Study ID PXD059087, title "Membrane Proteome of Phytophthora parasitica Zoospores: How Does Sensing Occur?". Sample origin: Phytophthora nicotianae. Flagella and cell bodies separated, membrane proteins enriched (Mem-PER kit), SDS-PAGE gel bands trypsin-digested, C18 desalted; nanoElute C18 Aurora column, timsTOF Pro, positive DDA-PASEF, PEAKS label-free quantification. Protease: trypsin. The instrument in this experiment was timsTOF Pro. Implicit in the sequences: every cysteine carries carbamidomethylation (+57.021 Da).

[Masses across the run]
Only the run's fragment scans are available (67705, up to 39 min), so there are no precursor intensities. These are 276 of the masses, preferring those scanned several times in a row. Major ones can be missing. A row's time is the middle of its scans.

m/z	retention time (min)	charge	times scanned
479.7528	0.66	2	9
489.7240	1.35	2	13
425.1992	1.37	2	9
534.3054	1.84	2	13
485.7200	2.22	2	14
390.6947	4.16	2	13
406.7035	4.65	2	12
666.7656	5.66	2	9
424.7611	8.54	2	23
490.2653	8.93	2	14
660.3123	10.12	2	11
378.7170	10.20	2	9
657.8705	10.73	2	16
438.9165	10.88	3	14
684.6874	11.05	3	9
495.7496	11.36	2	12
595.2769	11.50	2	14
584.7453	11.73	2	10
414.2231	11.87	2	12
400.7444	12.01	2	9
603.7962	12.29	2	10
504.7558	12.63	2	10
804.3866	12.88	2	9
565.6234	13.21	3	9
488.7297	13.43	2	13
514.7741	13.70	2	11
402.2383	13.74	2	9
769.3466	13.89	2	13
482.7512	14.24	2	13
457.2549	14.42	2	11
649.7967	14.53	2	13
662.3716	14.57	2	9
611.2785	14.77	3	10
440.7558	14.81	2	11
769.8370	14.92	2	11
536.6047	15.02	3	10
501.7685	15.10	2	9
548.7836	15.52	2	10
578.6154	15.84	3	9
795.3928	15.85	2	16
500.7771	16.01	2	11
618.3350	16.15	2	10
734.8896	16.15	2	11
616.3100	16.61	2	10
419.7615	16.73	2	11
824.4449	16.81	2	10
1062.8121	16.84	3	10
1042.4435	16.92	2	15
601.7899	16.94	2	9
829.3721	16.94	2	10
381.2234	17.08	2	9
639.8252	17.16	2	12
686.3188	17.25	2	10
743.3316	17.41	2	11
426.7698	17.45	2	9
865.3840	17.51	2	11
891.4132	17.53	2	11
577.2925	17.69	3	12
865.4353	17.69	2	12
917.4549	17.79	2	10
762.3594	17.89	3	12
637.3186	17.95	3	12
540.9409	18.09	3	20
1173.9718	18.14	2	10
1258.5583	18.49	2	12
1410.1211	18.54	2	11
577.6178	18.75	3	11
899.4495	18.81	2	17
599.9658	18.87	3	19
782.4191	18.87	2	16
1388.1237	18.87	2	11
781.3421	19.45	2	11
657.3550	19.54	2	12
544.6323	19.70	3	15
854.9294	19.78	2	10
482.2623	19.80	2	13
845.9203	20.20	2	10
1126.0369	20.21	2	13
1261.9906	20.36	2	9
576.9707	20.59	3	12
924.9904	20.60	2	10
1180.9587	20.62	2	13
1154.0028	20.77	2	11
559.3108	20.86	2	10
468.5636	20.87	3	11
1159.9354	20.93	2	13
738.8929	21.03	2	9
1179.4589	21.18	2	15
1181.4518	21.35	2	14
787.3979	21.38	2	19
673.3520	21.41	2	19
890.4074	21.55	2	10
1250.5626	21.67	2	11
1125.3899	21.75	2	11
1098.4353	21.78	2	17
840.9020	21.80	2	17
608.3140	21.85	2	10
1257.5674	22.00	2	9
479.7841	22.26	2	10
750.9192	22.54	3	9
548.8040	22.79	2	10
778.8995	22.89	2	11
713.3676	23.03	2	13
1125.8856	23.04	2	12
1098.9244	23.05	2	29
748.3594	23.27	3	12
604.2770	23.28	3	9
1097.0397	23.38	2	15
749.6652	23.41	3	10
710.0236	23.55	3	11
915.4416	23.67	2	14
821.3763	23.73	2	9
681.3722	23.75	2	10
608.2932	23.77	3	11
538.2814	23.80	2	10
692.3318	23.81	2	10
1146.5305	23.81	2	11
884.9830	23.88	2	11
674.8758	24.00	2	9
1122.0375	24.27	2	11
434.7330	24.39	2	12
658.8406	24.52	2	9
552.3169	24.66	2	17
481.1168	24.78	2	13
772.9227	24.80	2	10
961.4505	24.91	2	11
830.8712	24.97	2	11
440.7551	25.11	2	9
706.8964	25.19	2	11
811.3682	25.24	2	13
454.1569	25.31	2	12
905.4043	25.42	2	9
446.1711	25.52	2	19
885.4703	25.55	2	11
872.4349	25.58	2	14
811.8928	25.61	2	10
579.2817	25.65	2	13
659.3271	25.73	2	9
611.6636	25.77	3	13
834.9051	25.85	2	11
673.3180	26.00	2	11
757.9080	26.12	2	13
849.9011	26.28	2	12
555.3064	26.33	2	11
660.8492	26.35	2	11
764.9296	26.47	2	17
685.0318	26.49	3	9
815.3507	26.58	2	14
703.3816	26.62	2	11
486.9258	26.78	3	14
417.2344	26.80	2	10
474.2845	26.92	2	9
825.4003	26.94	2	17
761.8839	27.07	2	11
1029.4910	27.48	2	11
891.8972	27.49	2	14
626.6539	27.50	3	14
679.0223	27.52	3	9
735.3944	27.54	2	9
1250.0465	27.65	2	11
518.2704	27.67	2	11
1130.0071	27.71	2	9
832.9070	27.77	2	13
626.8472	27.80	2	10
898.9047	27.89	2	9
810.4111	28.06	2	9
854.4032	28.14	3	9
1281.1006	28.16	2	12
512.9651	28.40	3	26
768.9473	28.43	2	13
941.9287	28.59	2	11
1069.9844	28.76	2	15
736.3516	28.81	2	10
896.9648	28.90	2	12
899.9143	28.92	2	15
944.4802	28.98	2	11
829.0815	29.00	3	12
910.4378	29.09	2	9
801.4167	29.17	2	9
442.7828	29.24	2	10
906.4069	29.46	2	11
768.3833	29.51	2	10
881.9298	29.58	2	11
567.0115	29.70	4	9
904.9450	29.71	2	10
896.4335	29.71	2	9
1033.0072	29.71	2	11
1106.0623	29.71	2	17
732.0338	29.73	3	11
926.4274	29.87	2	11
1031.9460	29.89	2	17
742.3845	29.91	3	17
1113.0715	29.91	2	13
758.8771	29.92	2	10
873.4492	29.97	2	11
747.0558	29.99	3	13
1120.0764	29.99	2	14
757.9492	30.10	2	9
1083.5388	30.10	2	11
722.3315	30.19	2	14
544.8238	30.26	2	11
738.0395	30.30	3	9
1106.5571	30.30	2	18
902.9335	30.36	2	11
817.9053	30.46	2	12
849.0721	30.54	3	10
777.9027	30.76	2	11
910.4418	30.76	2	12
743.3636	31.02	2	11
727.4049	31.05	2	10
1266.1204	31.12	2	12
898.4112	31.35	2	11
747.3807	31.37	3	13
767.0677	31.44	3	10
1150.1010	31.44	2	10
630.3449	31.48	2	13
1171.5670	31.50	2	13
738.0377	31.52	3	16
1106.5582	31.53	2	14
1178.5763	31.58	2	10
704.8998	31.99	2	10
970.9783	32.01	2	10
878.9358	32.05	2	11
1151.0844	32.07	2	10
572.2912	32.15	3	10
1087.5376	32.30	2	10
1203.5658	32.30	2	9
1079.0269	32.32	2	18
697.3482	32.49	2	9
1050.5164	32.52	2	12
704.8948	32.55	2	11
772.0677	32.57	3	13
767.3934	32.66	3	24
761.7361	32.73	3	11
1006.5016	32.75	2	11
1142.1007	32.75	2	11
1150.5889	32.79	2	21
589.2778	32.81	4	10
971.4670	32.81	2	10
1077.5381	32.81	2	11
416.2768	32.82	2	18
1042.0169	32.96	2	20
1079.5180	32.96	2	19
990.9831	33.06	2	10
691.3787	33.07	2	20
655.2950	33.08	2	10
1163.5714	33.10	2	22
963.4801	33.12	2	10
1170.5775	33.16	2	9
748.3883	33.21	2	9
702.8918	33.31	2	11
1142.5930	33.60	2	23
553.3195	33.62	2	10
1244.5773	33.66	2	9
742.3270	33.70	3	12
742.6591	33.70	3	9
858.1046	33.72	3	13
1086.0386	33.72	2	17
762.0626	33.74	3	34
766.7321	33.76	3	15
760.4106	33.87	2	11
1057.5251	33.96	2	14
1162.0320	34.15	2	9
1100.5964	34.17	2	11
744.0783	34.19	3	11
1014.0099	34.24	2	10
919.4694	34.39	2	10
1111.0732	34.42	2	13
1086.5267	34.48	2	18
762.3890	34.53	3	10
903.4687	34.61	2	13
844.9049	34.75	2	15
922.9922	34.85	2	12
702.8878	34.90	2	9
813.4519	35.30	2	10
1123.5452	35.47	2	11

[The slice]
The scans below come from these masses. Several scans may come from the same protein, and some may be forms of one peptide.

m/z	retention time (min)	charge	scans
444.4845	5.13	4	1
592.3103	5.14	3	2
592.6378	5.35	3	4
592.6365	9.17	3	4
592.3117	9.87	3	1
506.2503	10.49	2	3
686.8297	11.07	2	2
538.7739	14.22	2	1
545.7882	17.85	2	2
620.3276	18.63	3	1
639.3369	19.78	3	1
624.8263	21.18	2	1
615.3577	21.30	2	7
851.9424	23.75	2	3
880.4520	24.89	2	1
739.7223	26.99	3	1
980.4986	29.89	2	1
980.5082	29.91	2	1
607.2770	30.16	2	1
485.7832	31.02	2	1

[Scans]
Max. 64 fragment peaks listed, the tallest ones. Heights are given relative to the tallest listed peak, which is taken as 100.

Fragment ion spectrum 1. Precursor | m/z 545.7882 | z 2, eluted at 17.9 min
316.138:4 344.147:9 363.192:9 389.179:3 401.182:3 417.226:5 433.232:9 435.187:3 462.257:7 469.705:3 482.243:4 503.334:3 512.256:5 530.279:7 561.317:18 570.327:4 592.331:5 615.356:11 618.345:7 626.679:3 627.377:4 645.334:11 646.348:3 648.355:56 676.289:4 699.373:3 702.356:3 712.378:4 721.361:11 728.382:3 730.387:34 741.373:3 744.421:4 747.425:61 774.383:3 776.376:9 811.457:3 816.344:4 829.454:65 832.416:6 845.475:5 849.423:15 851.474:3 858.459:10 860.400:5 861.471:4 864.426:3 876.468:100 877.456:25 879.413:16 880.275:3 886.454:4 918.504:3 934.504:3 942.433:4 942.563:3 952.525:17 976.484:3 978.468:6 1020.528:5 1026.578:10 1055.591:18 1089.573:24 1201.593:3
Putative IDs:
1) DVEVSVVSEK	secure, 99%
Peak labels:
344.147 b3
363.192 y3
462.257 y4
561.317 y5
648.355 y6
728.382 b7
747.425 y7
858.459 y8-H2O
876.468 y8

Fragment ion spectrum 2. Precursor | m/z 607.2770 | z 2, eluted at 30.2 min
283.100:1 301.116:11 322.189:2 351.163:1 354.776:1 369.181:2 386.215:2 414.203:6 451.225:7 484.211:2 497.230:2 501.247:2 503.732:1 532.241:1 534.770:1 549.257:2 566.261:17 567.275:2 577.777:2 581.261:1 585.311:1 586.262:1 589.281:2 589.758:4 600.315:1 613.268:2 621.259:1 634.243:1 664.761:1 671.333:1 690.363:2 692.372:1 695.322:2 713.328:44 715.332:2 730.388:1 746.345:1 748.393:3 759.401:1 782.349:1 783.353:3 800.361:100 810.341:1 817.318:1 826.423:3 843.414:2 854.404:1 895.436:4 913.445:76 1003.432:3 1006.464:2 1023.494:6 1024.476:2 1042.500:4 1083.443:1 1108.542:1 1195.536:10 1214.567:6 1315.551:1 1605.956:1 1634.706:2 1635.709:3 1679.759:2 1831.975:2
Putative IDs:
1) DGQLSFDEFR	secure, 99%
Peak labels:
301.116 b3
322.189 y2
414.203 b4
484.211 b5-NH3
566.261 y4
695.322 y5-H2O
713.328 y5
782.349 y6-H2O
800.361 y6
895.436 y7-H2O
913.445 y7
1023.494 y8-H2O
1024.476 y8-NH3

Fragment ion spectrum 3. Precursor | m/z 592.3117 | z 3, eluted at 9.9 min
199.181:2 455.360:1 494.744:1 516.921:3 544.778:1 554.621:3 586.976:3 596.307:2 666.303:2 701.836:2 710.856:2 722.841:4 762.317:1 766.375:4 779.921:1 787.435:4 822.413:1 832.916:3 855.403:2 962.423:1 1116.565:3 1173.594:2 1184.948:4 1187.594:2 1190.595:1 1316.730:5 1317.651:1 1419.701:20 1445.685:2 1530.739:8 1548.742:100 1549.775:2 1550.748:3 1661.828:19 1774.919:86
Putative IDs:
1) LIETQHEHQAEQLAK	secure, 99%
Peak labels:
199.181 a2
494.744 b8++
516.921 y13+++
701.836 y12-NH3++
722.841 b12++
766.375 y13-NH3++
787.435 y7
822.413 y14-H2O++
1116.565 b9
1187.594 b10
1190.595 y10
1419.701 y12
1530.739 y13-H2O
1548.742 y13
1661.828 y14
1774.919 parent

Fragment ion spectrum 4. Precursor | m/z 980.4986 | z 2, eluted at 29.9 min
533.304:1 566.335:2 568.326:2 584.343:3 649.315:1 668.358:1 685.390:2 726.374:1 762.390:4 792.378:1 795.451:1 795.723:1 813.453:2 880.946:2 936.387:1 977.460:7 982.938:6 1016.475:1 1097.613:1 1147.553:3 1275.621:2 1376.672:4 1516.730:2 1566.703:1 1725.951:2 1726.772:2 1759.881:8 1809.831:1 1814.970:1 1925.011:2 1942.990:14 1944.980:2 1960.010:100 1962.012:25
Putative IDs:
1) SLGVNITQGLNTNDSADLK	probable, 90%
Peak labels:
566.335 b6-H2O
584.343 b6
668.358 b7-NH3
685.390 b7
795.451 b8-H2O
813.453 b8
977.460 y9
1097.613 b11
1147.553 y11
1275.621 y12
1376.672 y13
1759.881 y17
1960.010 parent

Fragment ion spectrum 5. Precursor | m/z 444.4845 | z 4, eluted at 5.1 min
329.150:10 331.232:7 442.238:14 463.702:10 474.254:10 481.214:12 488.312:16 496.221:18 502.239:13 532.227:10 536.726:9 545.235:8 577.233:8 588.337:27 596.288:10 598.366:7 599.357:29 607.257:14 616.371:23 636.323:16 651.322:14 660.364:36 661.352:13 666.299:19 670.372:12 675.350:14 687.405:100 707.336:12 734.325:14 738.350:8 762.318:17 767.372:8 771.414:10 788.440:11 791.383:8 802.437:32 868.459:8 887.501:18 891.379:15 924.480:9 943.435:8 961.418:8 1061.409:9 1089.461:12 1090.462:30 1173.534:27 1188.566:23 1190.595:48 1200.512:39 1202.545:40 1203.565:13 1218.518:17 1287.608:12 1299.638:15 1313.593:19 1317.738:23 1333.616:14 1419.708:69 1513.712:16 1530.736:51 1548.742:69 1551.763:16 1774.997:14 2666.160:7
Same neutral mass as scan 3, in a different charge state, but 5 min earlier. Recurring here: that scan's y10, y12 and y13.
Putative IDs:
1) LIETQHEHQAEQLAK	probable, 90%
Peak labels:
331.232 y3
532.227 int QHEH
588.337 y5
651.322 y11-NH3++
924.480 y8
1190.595 y10
1419.708 y12
1530.736 y13-H2O
1548.742 y13

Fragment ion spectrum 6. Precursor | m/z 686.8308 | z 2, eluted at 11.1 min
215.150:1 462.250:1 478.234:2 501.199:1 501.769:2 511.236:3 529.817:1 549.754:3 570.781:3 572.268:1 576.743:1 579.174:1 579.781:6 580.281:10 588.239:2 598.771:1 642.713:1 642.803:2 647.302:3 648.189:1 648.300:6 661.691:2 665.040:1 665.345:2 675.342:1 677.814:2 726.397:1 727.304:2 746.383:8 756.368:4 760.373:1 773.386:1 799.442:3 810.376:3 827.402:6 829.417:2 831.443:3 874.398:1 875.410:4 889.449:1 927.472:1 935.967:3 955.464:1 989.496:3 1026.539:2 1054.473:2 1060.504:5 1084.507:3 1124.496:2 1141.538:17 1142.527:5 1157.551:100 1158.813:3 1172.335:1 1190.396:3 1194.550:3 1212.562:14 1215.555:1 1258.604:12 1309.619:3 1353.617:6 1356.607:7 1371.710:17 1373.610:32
Putative IDs: no peptide assigned

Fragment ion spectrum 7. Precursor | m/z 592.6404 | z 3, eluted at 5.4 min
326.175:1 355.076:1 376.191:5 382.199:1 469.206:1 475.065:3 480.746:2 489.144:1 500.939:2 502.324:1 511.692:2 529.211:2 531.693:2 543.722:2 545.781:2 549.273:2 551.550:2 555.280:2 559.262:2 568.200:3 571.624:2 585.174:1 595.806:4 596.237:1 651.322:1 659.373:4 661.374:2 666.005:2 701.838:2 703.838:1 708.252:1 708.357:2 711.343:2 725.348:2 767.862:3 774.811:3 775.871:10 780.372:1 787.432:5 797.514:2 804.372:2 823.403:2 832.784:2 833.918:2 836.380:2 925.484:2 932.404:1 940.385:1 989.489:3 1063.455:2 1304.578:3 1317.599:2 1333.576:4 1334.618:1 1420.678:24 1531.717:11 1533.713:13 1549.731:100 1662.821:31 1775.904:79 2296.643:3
Compared with scan 3, this peptide measures about 0.99 Da heavier. Recurring here: scan 3's y7. Shifted by that mass: scan 3's y12 to 1420.678, y13 to 1549.731, y14 to 1662.821.
Putative IDs:
1) LIETQ[+0.9840]HEHQAEQLAK	probable, 90%
Peak labels:
559.262 b9++
595.806 y10++
651.322 y11-H2O++
659.373 y6
701.838 y12-H2O++
787.432 y7
823.403 y14-NH3++
1317.599 b11
1420.678 y12
1531.717 y13-H2O
1549.731 y13
1662.821 y14
1775.904 parent

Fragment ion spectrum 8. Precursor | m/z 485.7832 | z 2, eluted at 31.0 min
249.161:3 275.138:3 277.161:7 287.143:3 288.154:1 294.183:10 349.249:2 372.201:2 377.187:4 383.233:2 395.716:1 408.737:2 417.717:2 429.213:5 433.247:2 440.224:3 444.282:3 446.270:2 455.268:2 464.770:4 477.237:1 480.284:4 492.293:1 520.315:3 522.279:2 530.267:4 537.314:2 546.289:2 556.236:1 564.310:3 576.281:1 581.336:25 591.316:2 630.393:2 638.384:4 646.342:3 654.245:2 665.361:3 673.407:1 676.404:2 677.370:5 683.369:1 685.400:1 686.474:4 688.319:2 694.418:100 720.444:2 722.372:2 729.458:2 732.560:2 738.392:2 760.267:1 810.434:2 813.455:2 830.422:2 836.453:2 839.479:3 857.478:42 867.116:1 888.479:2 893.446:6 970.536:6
Putative IDs:
1) LYLTSVFK	probable, 95%
Peak labels:
249.161 a2
294.183 y2
480.284 y4
564.310 y5-NH3
581.336 y5
676.404 y6-H2O
694.418 y6
839.479 y7-H2O
857.478 y7

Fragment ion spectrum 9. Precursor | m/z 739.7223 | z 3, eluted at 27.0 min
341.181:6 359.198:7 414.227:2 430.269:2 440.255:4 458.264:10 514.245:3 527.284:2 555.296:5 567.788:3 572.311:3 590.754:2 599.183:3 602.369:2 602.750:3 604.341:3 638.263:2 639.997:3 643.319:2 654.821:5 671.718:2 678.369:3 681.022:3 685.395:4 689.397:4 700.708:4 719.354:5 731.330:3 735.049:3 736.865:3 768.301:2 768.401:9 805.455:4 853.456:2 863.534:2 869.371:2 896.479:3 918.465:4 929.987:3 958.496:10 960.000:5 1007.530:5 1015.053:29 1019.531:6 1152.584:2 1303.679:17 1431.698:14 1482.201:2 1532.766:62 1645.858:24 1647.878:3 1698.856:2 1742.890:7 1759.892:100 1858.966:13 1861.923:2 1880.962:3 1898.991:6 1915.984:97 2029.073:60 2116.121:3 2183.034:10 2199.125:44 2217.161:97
Putative IDs:
1) TSLGVNITQGLNTNDSADLKR	secure, 99%
Peak labels:
341.181 b4-H2O
359.198 b4
430.269 a5
440.255 b5-H2O
458.264 b5
572.311 b6
602.369 y5
643.319 y12-H2O++
685.395 b7
689.397 y6
896.479 b9-H2O
918.465 y8
929.987 y17++
958.496 y18++
1015.053 y19++
1019.531 y9
1303.679 y12
1431.698 y13
1532.766 y14
1645.858 y15
1742.890 y16-NH3
1759.892 y16
1858.966 y17
1898.991 y18-NH3
1915.984 y18
2029.073 y19
2116.121 y20
2217.161 parent

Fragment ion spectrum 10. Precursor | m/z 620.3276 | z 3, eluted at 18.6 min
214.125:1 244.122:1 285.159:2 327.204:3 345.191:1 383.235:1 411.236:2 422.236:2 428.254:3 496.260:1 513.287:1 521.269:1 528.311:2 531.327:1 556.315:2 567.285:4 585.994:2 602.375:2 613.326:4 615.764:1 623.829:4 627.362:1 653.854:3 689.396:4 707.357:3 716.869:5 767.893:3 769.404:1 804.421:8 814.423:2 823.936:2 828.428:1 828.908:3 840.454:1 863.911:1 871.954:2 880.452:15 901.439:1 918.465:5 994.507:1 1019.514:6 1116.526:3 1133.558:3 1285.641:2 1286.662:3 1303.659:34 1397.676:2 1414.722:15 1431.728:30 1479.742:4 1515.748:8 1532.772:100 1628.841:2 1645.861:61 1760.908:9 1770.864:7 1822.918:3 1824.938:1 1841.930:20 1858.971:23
Compared with scan 9, this peptide measures about 358.18 Da lighter. The peaks in common include that scan's y6, y8, y9, y12, y13, y14 and y15. Shifted by that mass: that scan's b7 to 327.204 (b3 here).
Putative IDs:
1) VNITQGLNTNDSADLKR	secure, 99%
Peak labels:
285.159 int GLN
327.204 b3
428.254 b4
531.327 y4
556.315 b5
567.285 y10++
613.326 b6
623.829 y11++
689.396 y6
707.357 y13-H2O++
804.421 y7
814.423 y15-H2O++
840.454 b8
871.954 y16-NH3++
880.452 y16++
901.439 y8-NH3
918.465 y8
1019.514 y9
1116.526 y10-NH3
1133.558 y10
1285.641 y12-H2O
1303.659 y12
1431.728 y13
1515.748 y14-NH3
1532.772 y14
1628.841 y15-NH3
1645.861 y15
1858.971 parent

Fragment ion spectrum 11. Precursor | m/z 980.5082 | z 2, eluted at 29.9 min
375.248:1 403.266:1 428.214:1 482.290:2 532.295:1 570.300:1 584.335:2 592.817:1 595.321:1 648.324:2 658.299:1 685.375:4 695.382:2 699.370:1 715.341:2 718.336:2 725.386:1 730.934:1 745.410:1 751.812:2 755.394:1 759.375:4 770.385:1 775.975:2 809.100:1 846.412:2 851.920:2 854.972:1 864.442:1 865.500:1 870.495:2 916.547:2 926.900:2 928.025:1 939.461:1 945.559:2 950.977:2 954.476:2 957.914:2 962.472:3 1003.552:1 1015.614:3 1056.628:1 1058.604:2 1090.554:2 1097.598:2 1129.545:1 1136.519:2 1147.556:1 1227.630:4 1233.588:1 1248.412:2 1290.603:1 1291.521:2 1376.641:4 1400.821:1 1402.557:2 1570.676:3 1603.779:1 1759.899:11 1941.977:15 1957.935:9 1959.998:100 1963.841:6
The same precursor as scan 4 and at about the same time. Shared peaks include scan 4's b6, b7, b11, y11 and y17.
Putative IDs:
1) SLGVNITQGLNTNDSADLK	probable, 85%
Peak labels:
584.335 b6
648.324 y6
685.375 b7
851.920 y16++
1090.554 y10
1097.598 b11
1129.545 y11-H2O
1147.556 y11
1376.641 y13
1603.779 y15
1759.899 y17
1959.998 parent

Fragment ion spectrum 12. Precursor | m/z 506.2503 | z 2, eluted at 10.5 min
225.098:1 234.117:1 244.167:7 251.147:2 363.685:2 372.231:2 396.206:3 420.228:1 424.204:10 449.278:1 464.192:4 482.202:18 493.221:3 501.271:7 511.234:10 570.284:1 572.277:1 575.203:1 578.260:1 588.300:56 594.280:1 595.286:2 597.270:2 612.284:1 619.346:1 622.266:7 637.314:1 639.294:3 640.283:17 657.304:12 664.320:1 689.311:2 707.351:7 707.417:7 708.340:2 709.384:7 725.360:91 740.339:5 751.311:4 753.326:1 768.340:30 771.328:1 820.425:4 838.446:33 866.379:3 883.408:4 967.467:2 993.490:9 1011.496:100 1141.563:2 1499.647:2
Putative IDs:
1) [+42.0106]-MIHSEQPK	secure, 99%
Peak labels:
225.098 int HS
244.167 y2
372.231 y3
396.206 a3
424.204 b3
482.202 int HSEQ
493.221 b4-H2O
501.271 y4
511.234 b4
570.284 y5-H2O
588.300 y5
612.284 a5
622.266 b5-H2O
640.283 b5
707.351 y6-H2O
708.340 y6-NH3
725.360 y6
740.339 a6
751.311 b6-NH3
768.340 b6
820.425 y7-H2O
838.446 y7
1011.496 parent

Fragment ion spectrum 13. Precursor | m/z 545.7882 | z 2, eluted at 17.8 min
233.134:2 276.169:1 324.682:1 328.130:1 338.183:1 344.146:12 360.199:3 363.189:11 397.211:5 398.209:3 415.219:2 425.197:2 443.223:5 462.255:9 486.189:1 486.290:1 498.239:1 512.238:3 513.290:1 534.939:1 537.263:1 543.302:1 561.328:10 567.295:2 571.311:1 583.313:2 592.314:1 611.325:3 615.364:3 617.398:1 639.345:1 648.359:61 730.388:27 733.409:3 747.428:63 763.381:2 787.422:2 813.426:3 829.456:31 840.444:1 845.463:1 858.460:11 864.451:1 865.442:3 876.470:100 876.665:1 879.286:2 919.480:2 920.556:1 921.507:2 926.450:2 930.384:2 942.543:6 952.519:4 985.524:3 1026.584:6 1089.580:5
Same precursor as scan 1 and at about the same time. The peaks in common include that scan's b3, y3, y4, y5, y6, y7 and y8.
Putative IDs:
1) DVEVSVVSEK	secure, 99%
Peak labels:
324.682 y6++
344.146 b3
363.189 y3
415.219 int VEVS
462.255 y4
512.238 b5-H2O
561.328 y5
648.359 y6
747.428 y7
858.460 y8-H2O
876.470 y8
926.450 b9-H2O
Further peaks fit a co-eluting peptide: M[+15.9949]LVDNNLVR, 2+, precursor 545.29. Ions: b3 360.199, y5 615.364, y6 730.388, y7 829.456, y8 942.543

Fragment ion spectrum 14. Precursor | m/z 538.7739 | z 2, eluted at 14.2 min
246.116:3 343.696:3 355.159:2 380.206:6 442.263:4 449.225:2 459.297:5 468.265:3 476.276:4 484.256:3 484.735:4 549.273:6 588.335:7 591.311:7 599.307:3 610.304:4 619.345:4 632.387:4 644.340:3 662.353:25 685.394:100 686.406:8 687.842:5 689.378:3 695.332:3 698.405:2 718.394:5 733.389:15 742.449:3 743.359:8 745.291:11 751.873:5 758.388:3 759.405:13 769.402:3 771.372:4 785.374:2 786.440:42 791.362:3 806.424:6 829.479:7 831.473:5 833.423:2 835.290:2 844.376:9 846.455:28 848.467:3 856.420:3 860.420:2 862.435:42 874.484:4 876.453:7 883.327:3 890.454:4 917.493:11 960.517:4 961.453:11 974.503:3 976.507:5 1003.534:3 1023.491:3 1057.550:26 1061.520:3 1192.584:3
Putative IDs:
1) TGMTPEQLAK as its M+1 isotope	probable, 90%
Peak labels:
442.263 y4-NH3
459.297 y4
588.335 y5
685.394 y6
786.440 y7
917.493 y8
974.503 y9

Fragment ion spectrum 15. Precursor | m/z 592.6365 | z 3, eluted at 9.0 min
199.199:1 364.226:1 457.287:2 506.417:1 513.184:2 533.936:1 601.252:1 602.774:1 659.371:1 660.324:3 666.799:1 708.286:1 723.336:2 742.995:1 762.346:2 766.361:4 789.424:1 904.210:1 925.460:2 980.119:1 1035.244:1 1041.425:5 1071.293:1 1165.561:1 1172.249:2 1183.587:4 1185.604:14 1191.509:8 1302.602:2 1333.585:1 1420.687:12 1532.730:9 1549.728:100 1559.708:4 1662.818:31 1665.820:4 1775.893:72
Same precursor as scan 7, but 4 min later. A modification may sit on another residue here, which would move the fragments between the two sites. Recurring here: scan 7's y6, y12, y13 and y14.
Putative IDs:
1) LIETQHEHQ[+0.9840]AEQLAK	favoured, 75%
2) LIETQ[+0.9840]HEHQAEQLAK	outside chance, 20%
The doubt is over which residue is modified.
Peak labels (best match):
659.371 y6
660.324 y11++
723.336 b12++
766.361 y13-H2O++
925.460 y8
1302.602 y11-NH3
1420.687 y12
1549.728 y13
1662.818 y14
1775.893 parent

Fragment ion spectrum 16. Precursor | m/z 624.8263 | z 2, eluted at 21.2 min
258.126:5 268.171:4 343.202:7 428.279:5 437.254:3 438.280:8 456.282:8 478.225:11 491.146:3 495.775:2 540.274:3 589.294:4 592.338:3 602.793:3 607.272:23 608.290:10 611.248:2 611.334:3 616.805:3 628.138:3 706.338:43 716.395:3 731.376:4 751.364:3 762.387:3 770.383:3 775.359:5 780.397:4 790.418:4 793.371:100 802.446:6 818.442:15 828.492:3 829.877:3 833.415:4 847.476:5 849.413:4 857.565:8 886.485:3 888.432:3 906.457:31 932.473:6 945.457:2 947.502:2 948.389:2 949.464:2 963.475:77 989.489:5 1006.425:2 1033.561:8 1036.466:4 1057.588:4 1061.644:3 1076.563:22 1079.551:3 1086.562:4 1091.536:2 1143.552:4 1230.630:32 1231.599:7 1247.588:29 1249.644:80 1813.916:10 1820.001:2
Putative IDs:
1) ATLGLSVEDSTR	secure, 99%
Peak labels:
343.202 b4
456.282 b5
478.225 y4
607.272 y5
706.338 y6
775.359 y7-H2O
793.371 y7
906.457 y8
945.457 y9-H2O
963.475 y9
1076.563 y10

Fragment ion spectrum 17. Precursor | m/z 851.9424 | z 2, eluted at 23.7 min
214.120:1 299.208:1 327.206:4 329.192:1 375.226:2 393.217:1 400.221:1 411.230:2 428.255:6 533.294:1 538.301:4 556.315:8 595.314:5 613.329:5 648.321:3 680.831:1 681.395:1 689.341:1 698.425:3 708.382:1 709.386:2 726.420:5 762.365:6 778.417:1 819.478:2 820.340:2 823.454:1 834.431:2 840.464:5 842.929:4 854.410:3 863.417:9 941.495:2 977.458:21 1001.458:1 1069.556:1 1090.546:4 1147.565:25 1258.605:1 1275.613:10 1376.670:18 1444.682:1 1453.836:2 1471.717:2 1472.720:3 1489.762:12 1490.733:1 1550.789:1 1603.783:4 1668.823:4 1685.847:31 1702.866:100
Compared with scan 10, this peptide measures about 156.09 Da lighter. Recurring here: that scan's b3, b4, b5, b6 and b8. Moved by the same mass: that scan's y4 to 375.226 (y3 here), y6 to 533.294 (y5 here), y7 to 648.321 (y6 here), y8 to 762.365 (y7 here), y9 to 863.417 (y8 here).
Putative IDs:
1) VNITQGLNTNDSADLK	secure, 99%
Peak labels:
214.120 b2
299.208 a3
327.206 b3
375.226 y3
400.221 int ITQG
411.230 b4-NH3
428.255 b4
533.294 y5
538.301 b5-H2O
556.315 b5
595.314 b6-H2O
613.329 b6
648.321 y6
698.425 a7
709.386 b7-NH3
726.420 b7
762.365 y7
840.464 b8
842.929 parent-H2O++
863.417 y8
941.495 b9
977.458 y9
1090.546 y10
1147.565 y11
1258.605 y12-NH3
1275.613 y12
1376.670 y13
1472.720 y14-NH3
1489.762 y14
1603.783 y15
1702.866 parent

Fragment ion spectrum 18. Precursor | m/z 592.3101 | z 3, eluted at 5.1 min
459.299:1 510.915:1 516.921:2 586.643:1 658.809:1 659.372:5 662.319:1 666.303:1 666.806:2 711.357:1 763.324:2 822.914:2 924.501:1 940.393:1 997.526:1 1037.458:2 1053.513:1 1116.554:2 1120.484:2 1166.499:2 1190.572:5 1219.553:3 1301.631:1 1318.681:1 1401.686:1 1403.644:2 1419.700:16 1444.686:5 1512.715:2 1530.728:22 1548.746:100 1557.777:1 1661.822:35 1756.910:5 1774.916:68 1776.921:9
Same neutral mass as scan 5, in a different charge state and at about the same time. Recurring here: scan 5's y8, y10, y12 and y13.
Putative IDs:
1) LIETQHEHQAEQLAK	secure, 99%
Peak labels:
459.299 y4
516.921 y13+++
586.643 parent-NH3+++
658.809 b11++
659.372 y6
822.914 y14-NH3++
924.501 y8
1053.513 y9
1116.554 b9
1190.572 y10
1301.631 y11-NH3
1401.686 y12-H2O
1419.700 y12
1444.686 b12
1530.728 y13-H2O
1548.746 y13
1557.777 b13
1661.822 y14
1774.916 parent

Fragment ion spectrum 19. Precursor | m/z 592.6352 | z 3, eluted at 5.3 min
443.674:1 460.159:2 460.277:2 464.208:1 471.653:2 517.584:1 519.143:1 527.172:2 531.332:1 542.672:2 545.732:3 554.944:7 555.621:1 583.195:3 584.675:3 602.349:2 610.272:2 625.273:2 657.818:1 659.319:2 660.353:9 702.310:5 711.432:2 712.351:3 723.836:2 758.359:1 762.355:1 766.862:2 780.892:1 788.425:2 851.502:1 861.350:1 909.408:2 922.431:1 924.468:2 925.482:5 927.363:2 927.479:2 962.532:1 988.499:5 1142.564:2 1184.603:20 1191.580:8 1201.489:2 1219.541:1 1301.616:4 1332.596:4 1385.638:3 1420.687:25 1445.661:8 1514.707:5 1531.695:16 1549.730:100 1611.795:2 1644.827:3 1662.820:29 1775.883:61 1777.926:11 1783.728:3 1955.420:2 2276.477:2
The same precursor as scan 7 and at about the same time. A modification may sit on another residue here, which would move the fragments between the two sites. Recurring here: scan 7's y12, y13 and y14.
Putative IDs:
1) LIETQHEHQAEQ[+0.9840]LAK	probable, 95%
Peak labels:
460.277 y4
554.944 y14+++
660.353 y6
766.862 y13-NH3++
788.425 y7
925.482 y8
988.499 b8
1191.580 y10
1301.616 y11-H2O
1420.687 y12
1445.661 b12
1531.695 y13-H2O
1549.730 y13
1611.795 b14-H2O
1644.827 y14-H2O
1662.820 y14

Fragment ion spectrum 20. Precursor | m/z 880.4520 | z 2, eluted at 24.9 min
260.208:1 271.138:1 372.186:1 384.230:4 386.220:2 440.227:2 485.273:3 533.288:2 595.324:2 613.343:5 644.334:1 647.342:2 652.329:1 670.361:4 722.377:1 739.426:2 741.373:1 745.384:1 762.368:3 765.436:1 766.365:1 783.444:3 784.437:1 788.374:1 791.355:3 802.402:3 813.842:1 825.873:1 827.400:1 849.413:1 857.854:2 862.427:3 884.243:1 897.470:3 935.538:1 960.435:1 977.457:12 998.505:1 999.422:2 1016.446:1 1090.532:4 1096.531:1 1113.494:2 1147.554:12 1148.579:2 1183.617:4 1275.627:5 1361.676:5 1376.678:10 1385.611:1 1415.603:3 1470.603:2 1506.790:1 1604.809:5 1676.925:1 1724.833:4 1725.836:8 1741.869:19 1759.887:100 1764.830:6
Compared with scan 17, this peptide measures about 57.02 Da heavier. Shared peaks include that scan's y5, y7, y9, y10, y11, y12 and y13. Moved by the same mass: that scan's b2 to 271.138 (b3 here), b3 to 384.230 (b4 here), b4 to 485.273 (b5 here), b6 to 670.361 (b7 here), b7 to 783.444 (b8 here).
Putative IDs:
1) GVNITQGLNTNDSADLK	secure, 99%
Peak labels:
271.138 b3
384.230 b4
485.273 b5
533.288 y5
595.324 b6-H2O
652.329 b7-H2O
670.361 b7
745.384 y14++
762.368 y7
765.436 b8-H2O
783.444 b8
802.402 y15++
897.470 b9
960.435 y9-NH3
977.457 y9
1090.532 y10
1147.554 y11
1275.627 y12
1376.678 y13
1759.887 parent

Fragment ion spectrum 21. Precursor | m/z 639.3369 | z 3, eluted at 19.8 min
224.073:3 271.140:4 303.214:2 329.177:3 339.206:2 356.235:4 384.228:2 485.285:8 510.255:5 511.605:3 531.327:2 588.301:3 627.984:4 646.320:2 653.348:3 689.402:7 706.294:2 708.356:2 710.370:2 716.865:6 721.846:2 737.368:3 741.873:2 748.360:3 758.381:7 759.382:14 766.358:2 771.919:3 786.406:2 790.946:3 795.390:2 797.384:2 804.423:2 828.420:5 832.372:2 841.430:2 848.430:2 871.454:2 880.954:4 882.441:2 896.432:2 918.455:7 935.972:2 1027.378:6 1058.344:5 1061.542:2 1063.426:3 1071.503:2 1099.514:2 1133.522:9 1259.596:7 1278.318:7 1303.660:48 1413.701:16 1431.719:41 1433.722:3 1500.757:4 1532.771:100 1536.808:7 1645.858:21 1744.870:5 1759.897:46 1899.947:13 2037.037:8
Compared with scan 10, the neutral mass is about 57.03 Da heavier. Shared peaks include scan 10's y4, y6, y7, y8, y12, y13, y14 and y15. Moved by the same mass: scan 10's b3 to 384.228 (b4 here).
Putative IDs:
1) GVNITQGLNTNDSADLKR	secure, 99%
Peak labels:
271.140 b3
303.214 y2
384.228 b4
510.255 y9++
531.327 y4
689.402 y6
758.381 y14-NH3++
786.406 y7-H2O
804.423 y7
871.454 b17++
918.455 y8
1303.660 y12
1413.701 y13-H2O
1431.719 y13
1532.771 y14
1645.858 y15
1759.897 y16

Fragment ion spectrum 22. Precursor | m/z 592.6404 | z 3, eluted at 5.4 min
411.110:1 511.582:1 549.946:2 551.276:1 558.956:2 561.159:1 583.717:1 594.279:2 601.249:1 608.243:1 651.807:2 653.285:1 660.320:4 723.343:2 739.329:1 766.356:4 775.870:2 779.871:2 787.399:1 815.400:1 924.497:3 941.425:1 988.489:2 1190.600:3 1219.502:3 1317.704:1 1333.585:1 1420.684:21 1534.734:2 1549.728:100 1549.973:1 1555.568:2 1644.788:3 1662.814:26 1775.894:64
The same precursor as scan 7 and at about the same time. Shared peaks include that scan's y12, y13 and y14.
Putative IDs:
1) LIETQ[+0.9840]HEHQAEQLAK	probable, 85%
2) LIETQHEHQ[+0.9840]AEQLAK	outside chance, 5%
3) LIETQHEHQAEQ[+0.9840]LAK	outside chance, 5%
The doubt is over which residue is modified.
Peak labels (best match):
651.807 y11-NH3++
660.320 y11++
723.343 b12++
766.356 y13-H2O++
779.871 b13++
815.400 b14++
924.497 y8
1190.600 y10
1420.684 y12
1549.728 y13
1644.788 y14-H2O
1662.814 y14
1775.894 parent

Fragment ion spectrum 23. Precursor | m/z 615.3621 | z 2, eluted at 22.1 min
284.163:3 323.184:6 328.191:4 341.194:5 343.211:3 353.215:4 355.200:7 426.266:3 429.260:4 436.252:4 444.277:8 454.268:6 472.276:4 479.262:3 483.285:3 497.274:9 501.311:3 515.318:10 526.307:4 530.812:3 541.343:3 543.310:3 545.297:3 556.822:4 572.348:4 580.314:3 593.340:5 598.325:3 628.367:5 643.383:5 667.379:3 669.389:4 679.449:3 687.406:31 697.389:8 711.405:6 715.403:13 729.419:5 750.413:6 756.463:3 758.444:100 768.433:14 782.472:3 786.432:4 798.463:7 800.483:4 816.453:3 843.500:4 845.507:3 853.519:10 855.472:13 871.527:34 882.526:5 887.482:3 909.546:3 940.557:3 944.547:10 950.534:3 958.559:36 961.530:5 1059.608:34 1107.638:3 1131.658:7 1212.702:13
Putative IDs:
1) VATSIAATALSKP	secure, 99%
Peak labels:
426.266 y4-H2O
444.277 y4
454.268 b5-H2O
472.276 b5
515.318 y5
543.310 b6
556.822 y12-H2O++
669.389 y7-H2O
687.406 y7
697.389 b8-H2O
715.403 b8
758.444 y8
768.433 b9-H2O
786.432 b9
853.519 y9-H2O
871.527 y9
940.557 y10-H2O
958.559 y10
1059.608 y11

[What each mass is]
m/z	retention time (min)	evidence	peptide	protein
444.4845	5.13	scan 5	LIETQHEHQAEQLAK	Calcium-transporting ATPase (A0A0W8DZR8)
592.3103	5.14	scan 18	LIETQHEHQAEQLAK	Calcium-transporting ATPase (A0A0W8DZR8)
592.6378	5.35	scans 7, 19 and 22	LIETQHEHQAEQ[+0.9840]LAK	Calcium-transporting ATPase (A0A0W8DZR8)
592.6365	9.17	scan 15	LIETQHEHQ[+0.9840]AEQLAK (site uncertain)	Calcium-transporting ATPase (A0A0W8DZR8)
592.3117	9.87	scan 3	LIETQHEHQAEQLAK	Calcium-transporting ATPase (A0A0W8DZR8)
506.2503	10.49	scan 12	[+42.0106]-MIHSEQPK	Calcium-transporting ATPase (A0A0W8DZR8)
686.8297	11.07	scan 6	unknown	-
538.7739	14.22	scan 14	TGMTPEQLAK as its M+1 isotope	EF-hand domain-containing protein (W2GWN5)
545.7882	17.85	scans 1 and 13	DVEVSVVSEK	Dynein intermediate chain, cytosolic (W2KHK3)
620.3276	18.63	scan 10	VNITQGLNTNDSADLKR	Calcium-transporting ATPase (A0A0W8DZR8)
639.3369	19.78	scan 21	GVNITQGLNTNDSADLKR	Calcium-transporting ATPase (A0A0W8DZR8)
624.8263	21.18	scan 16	ATLGLSVEDSTR	EF-hand domain-containing protein (W2GWN5)
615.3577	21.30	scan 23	VATSIAATALSKP	Dynein intermediate chain, cytosolic (W2KHK3)
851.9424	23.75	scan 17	VNITQGLNTNDSADLK	Calcium-transporting ATPase (A0A0W8DZR8)
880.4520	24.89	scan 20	GVNITQGLNTNDSADLK	Calcium-transporting ATPase (A0A0W8DZR8)
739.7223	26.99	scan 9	TSLGVNITQGLNTNDSADLKR	Calcium-transporting ATPase (A0A0W8DZR8)
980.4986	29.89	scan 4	SLGVNITQGLNTNDSADLK	Calcium-transporting ATPase (A0A0W8DZR8)
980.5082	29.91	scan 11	SLGVNITQGLNTNDSADLK	Calcium-transporting ATPase (A0A0W8DZR8)
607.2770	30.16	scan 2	DGQLSFDEFR	EF-hand domain-containing protein (W2GWN5)
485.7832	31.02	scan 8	LYLTSVFK	EF-hand domain-containing protein (W2GWN5)

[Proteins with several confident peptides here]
- Scans 1, 13 and 23: 2 peptides of Dynein intermediate chain, cytosolic (L914_15738, W2KHK3). These scans cover residues 609-618 and 669-681 of its 681 residues.
- Scans 2, 8, 14 and 16: 4 peptides of EF-hand domain-containing protein (L915_08695, W2GWN5). These scans cover residues 925-934, 949-958, 1052-1063 and 1919-1926 of its 2475 residues.
- Scans 3, 4, 5, 7, 9, 10, 11, 12, 15, 17, 18, 19, 20, 21 and 22: 8 peptides of Calcium-transporting ATPase (AM587_10007130, A0A0W8DZR8). These scans cover residues 1-8, 22-36 and 45-65 of its 1048 residues.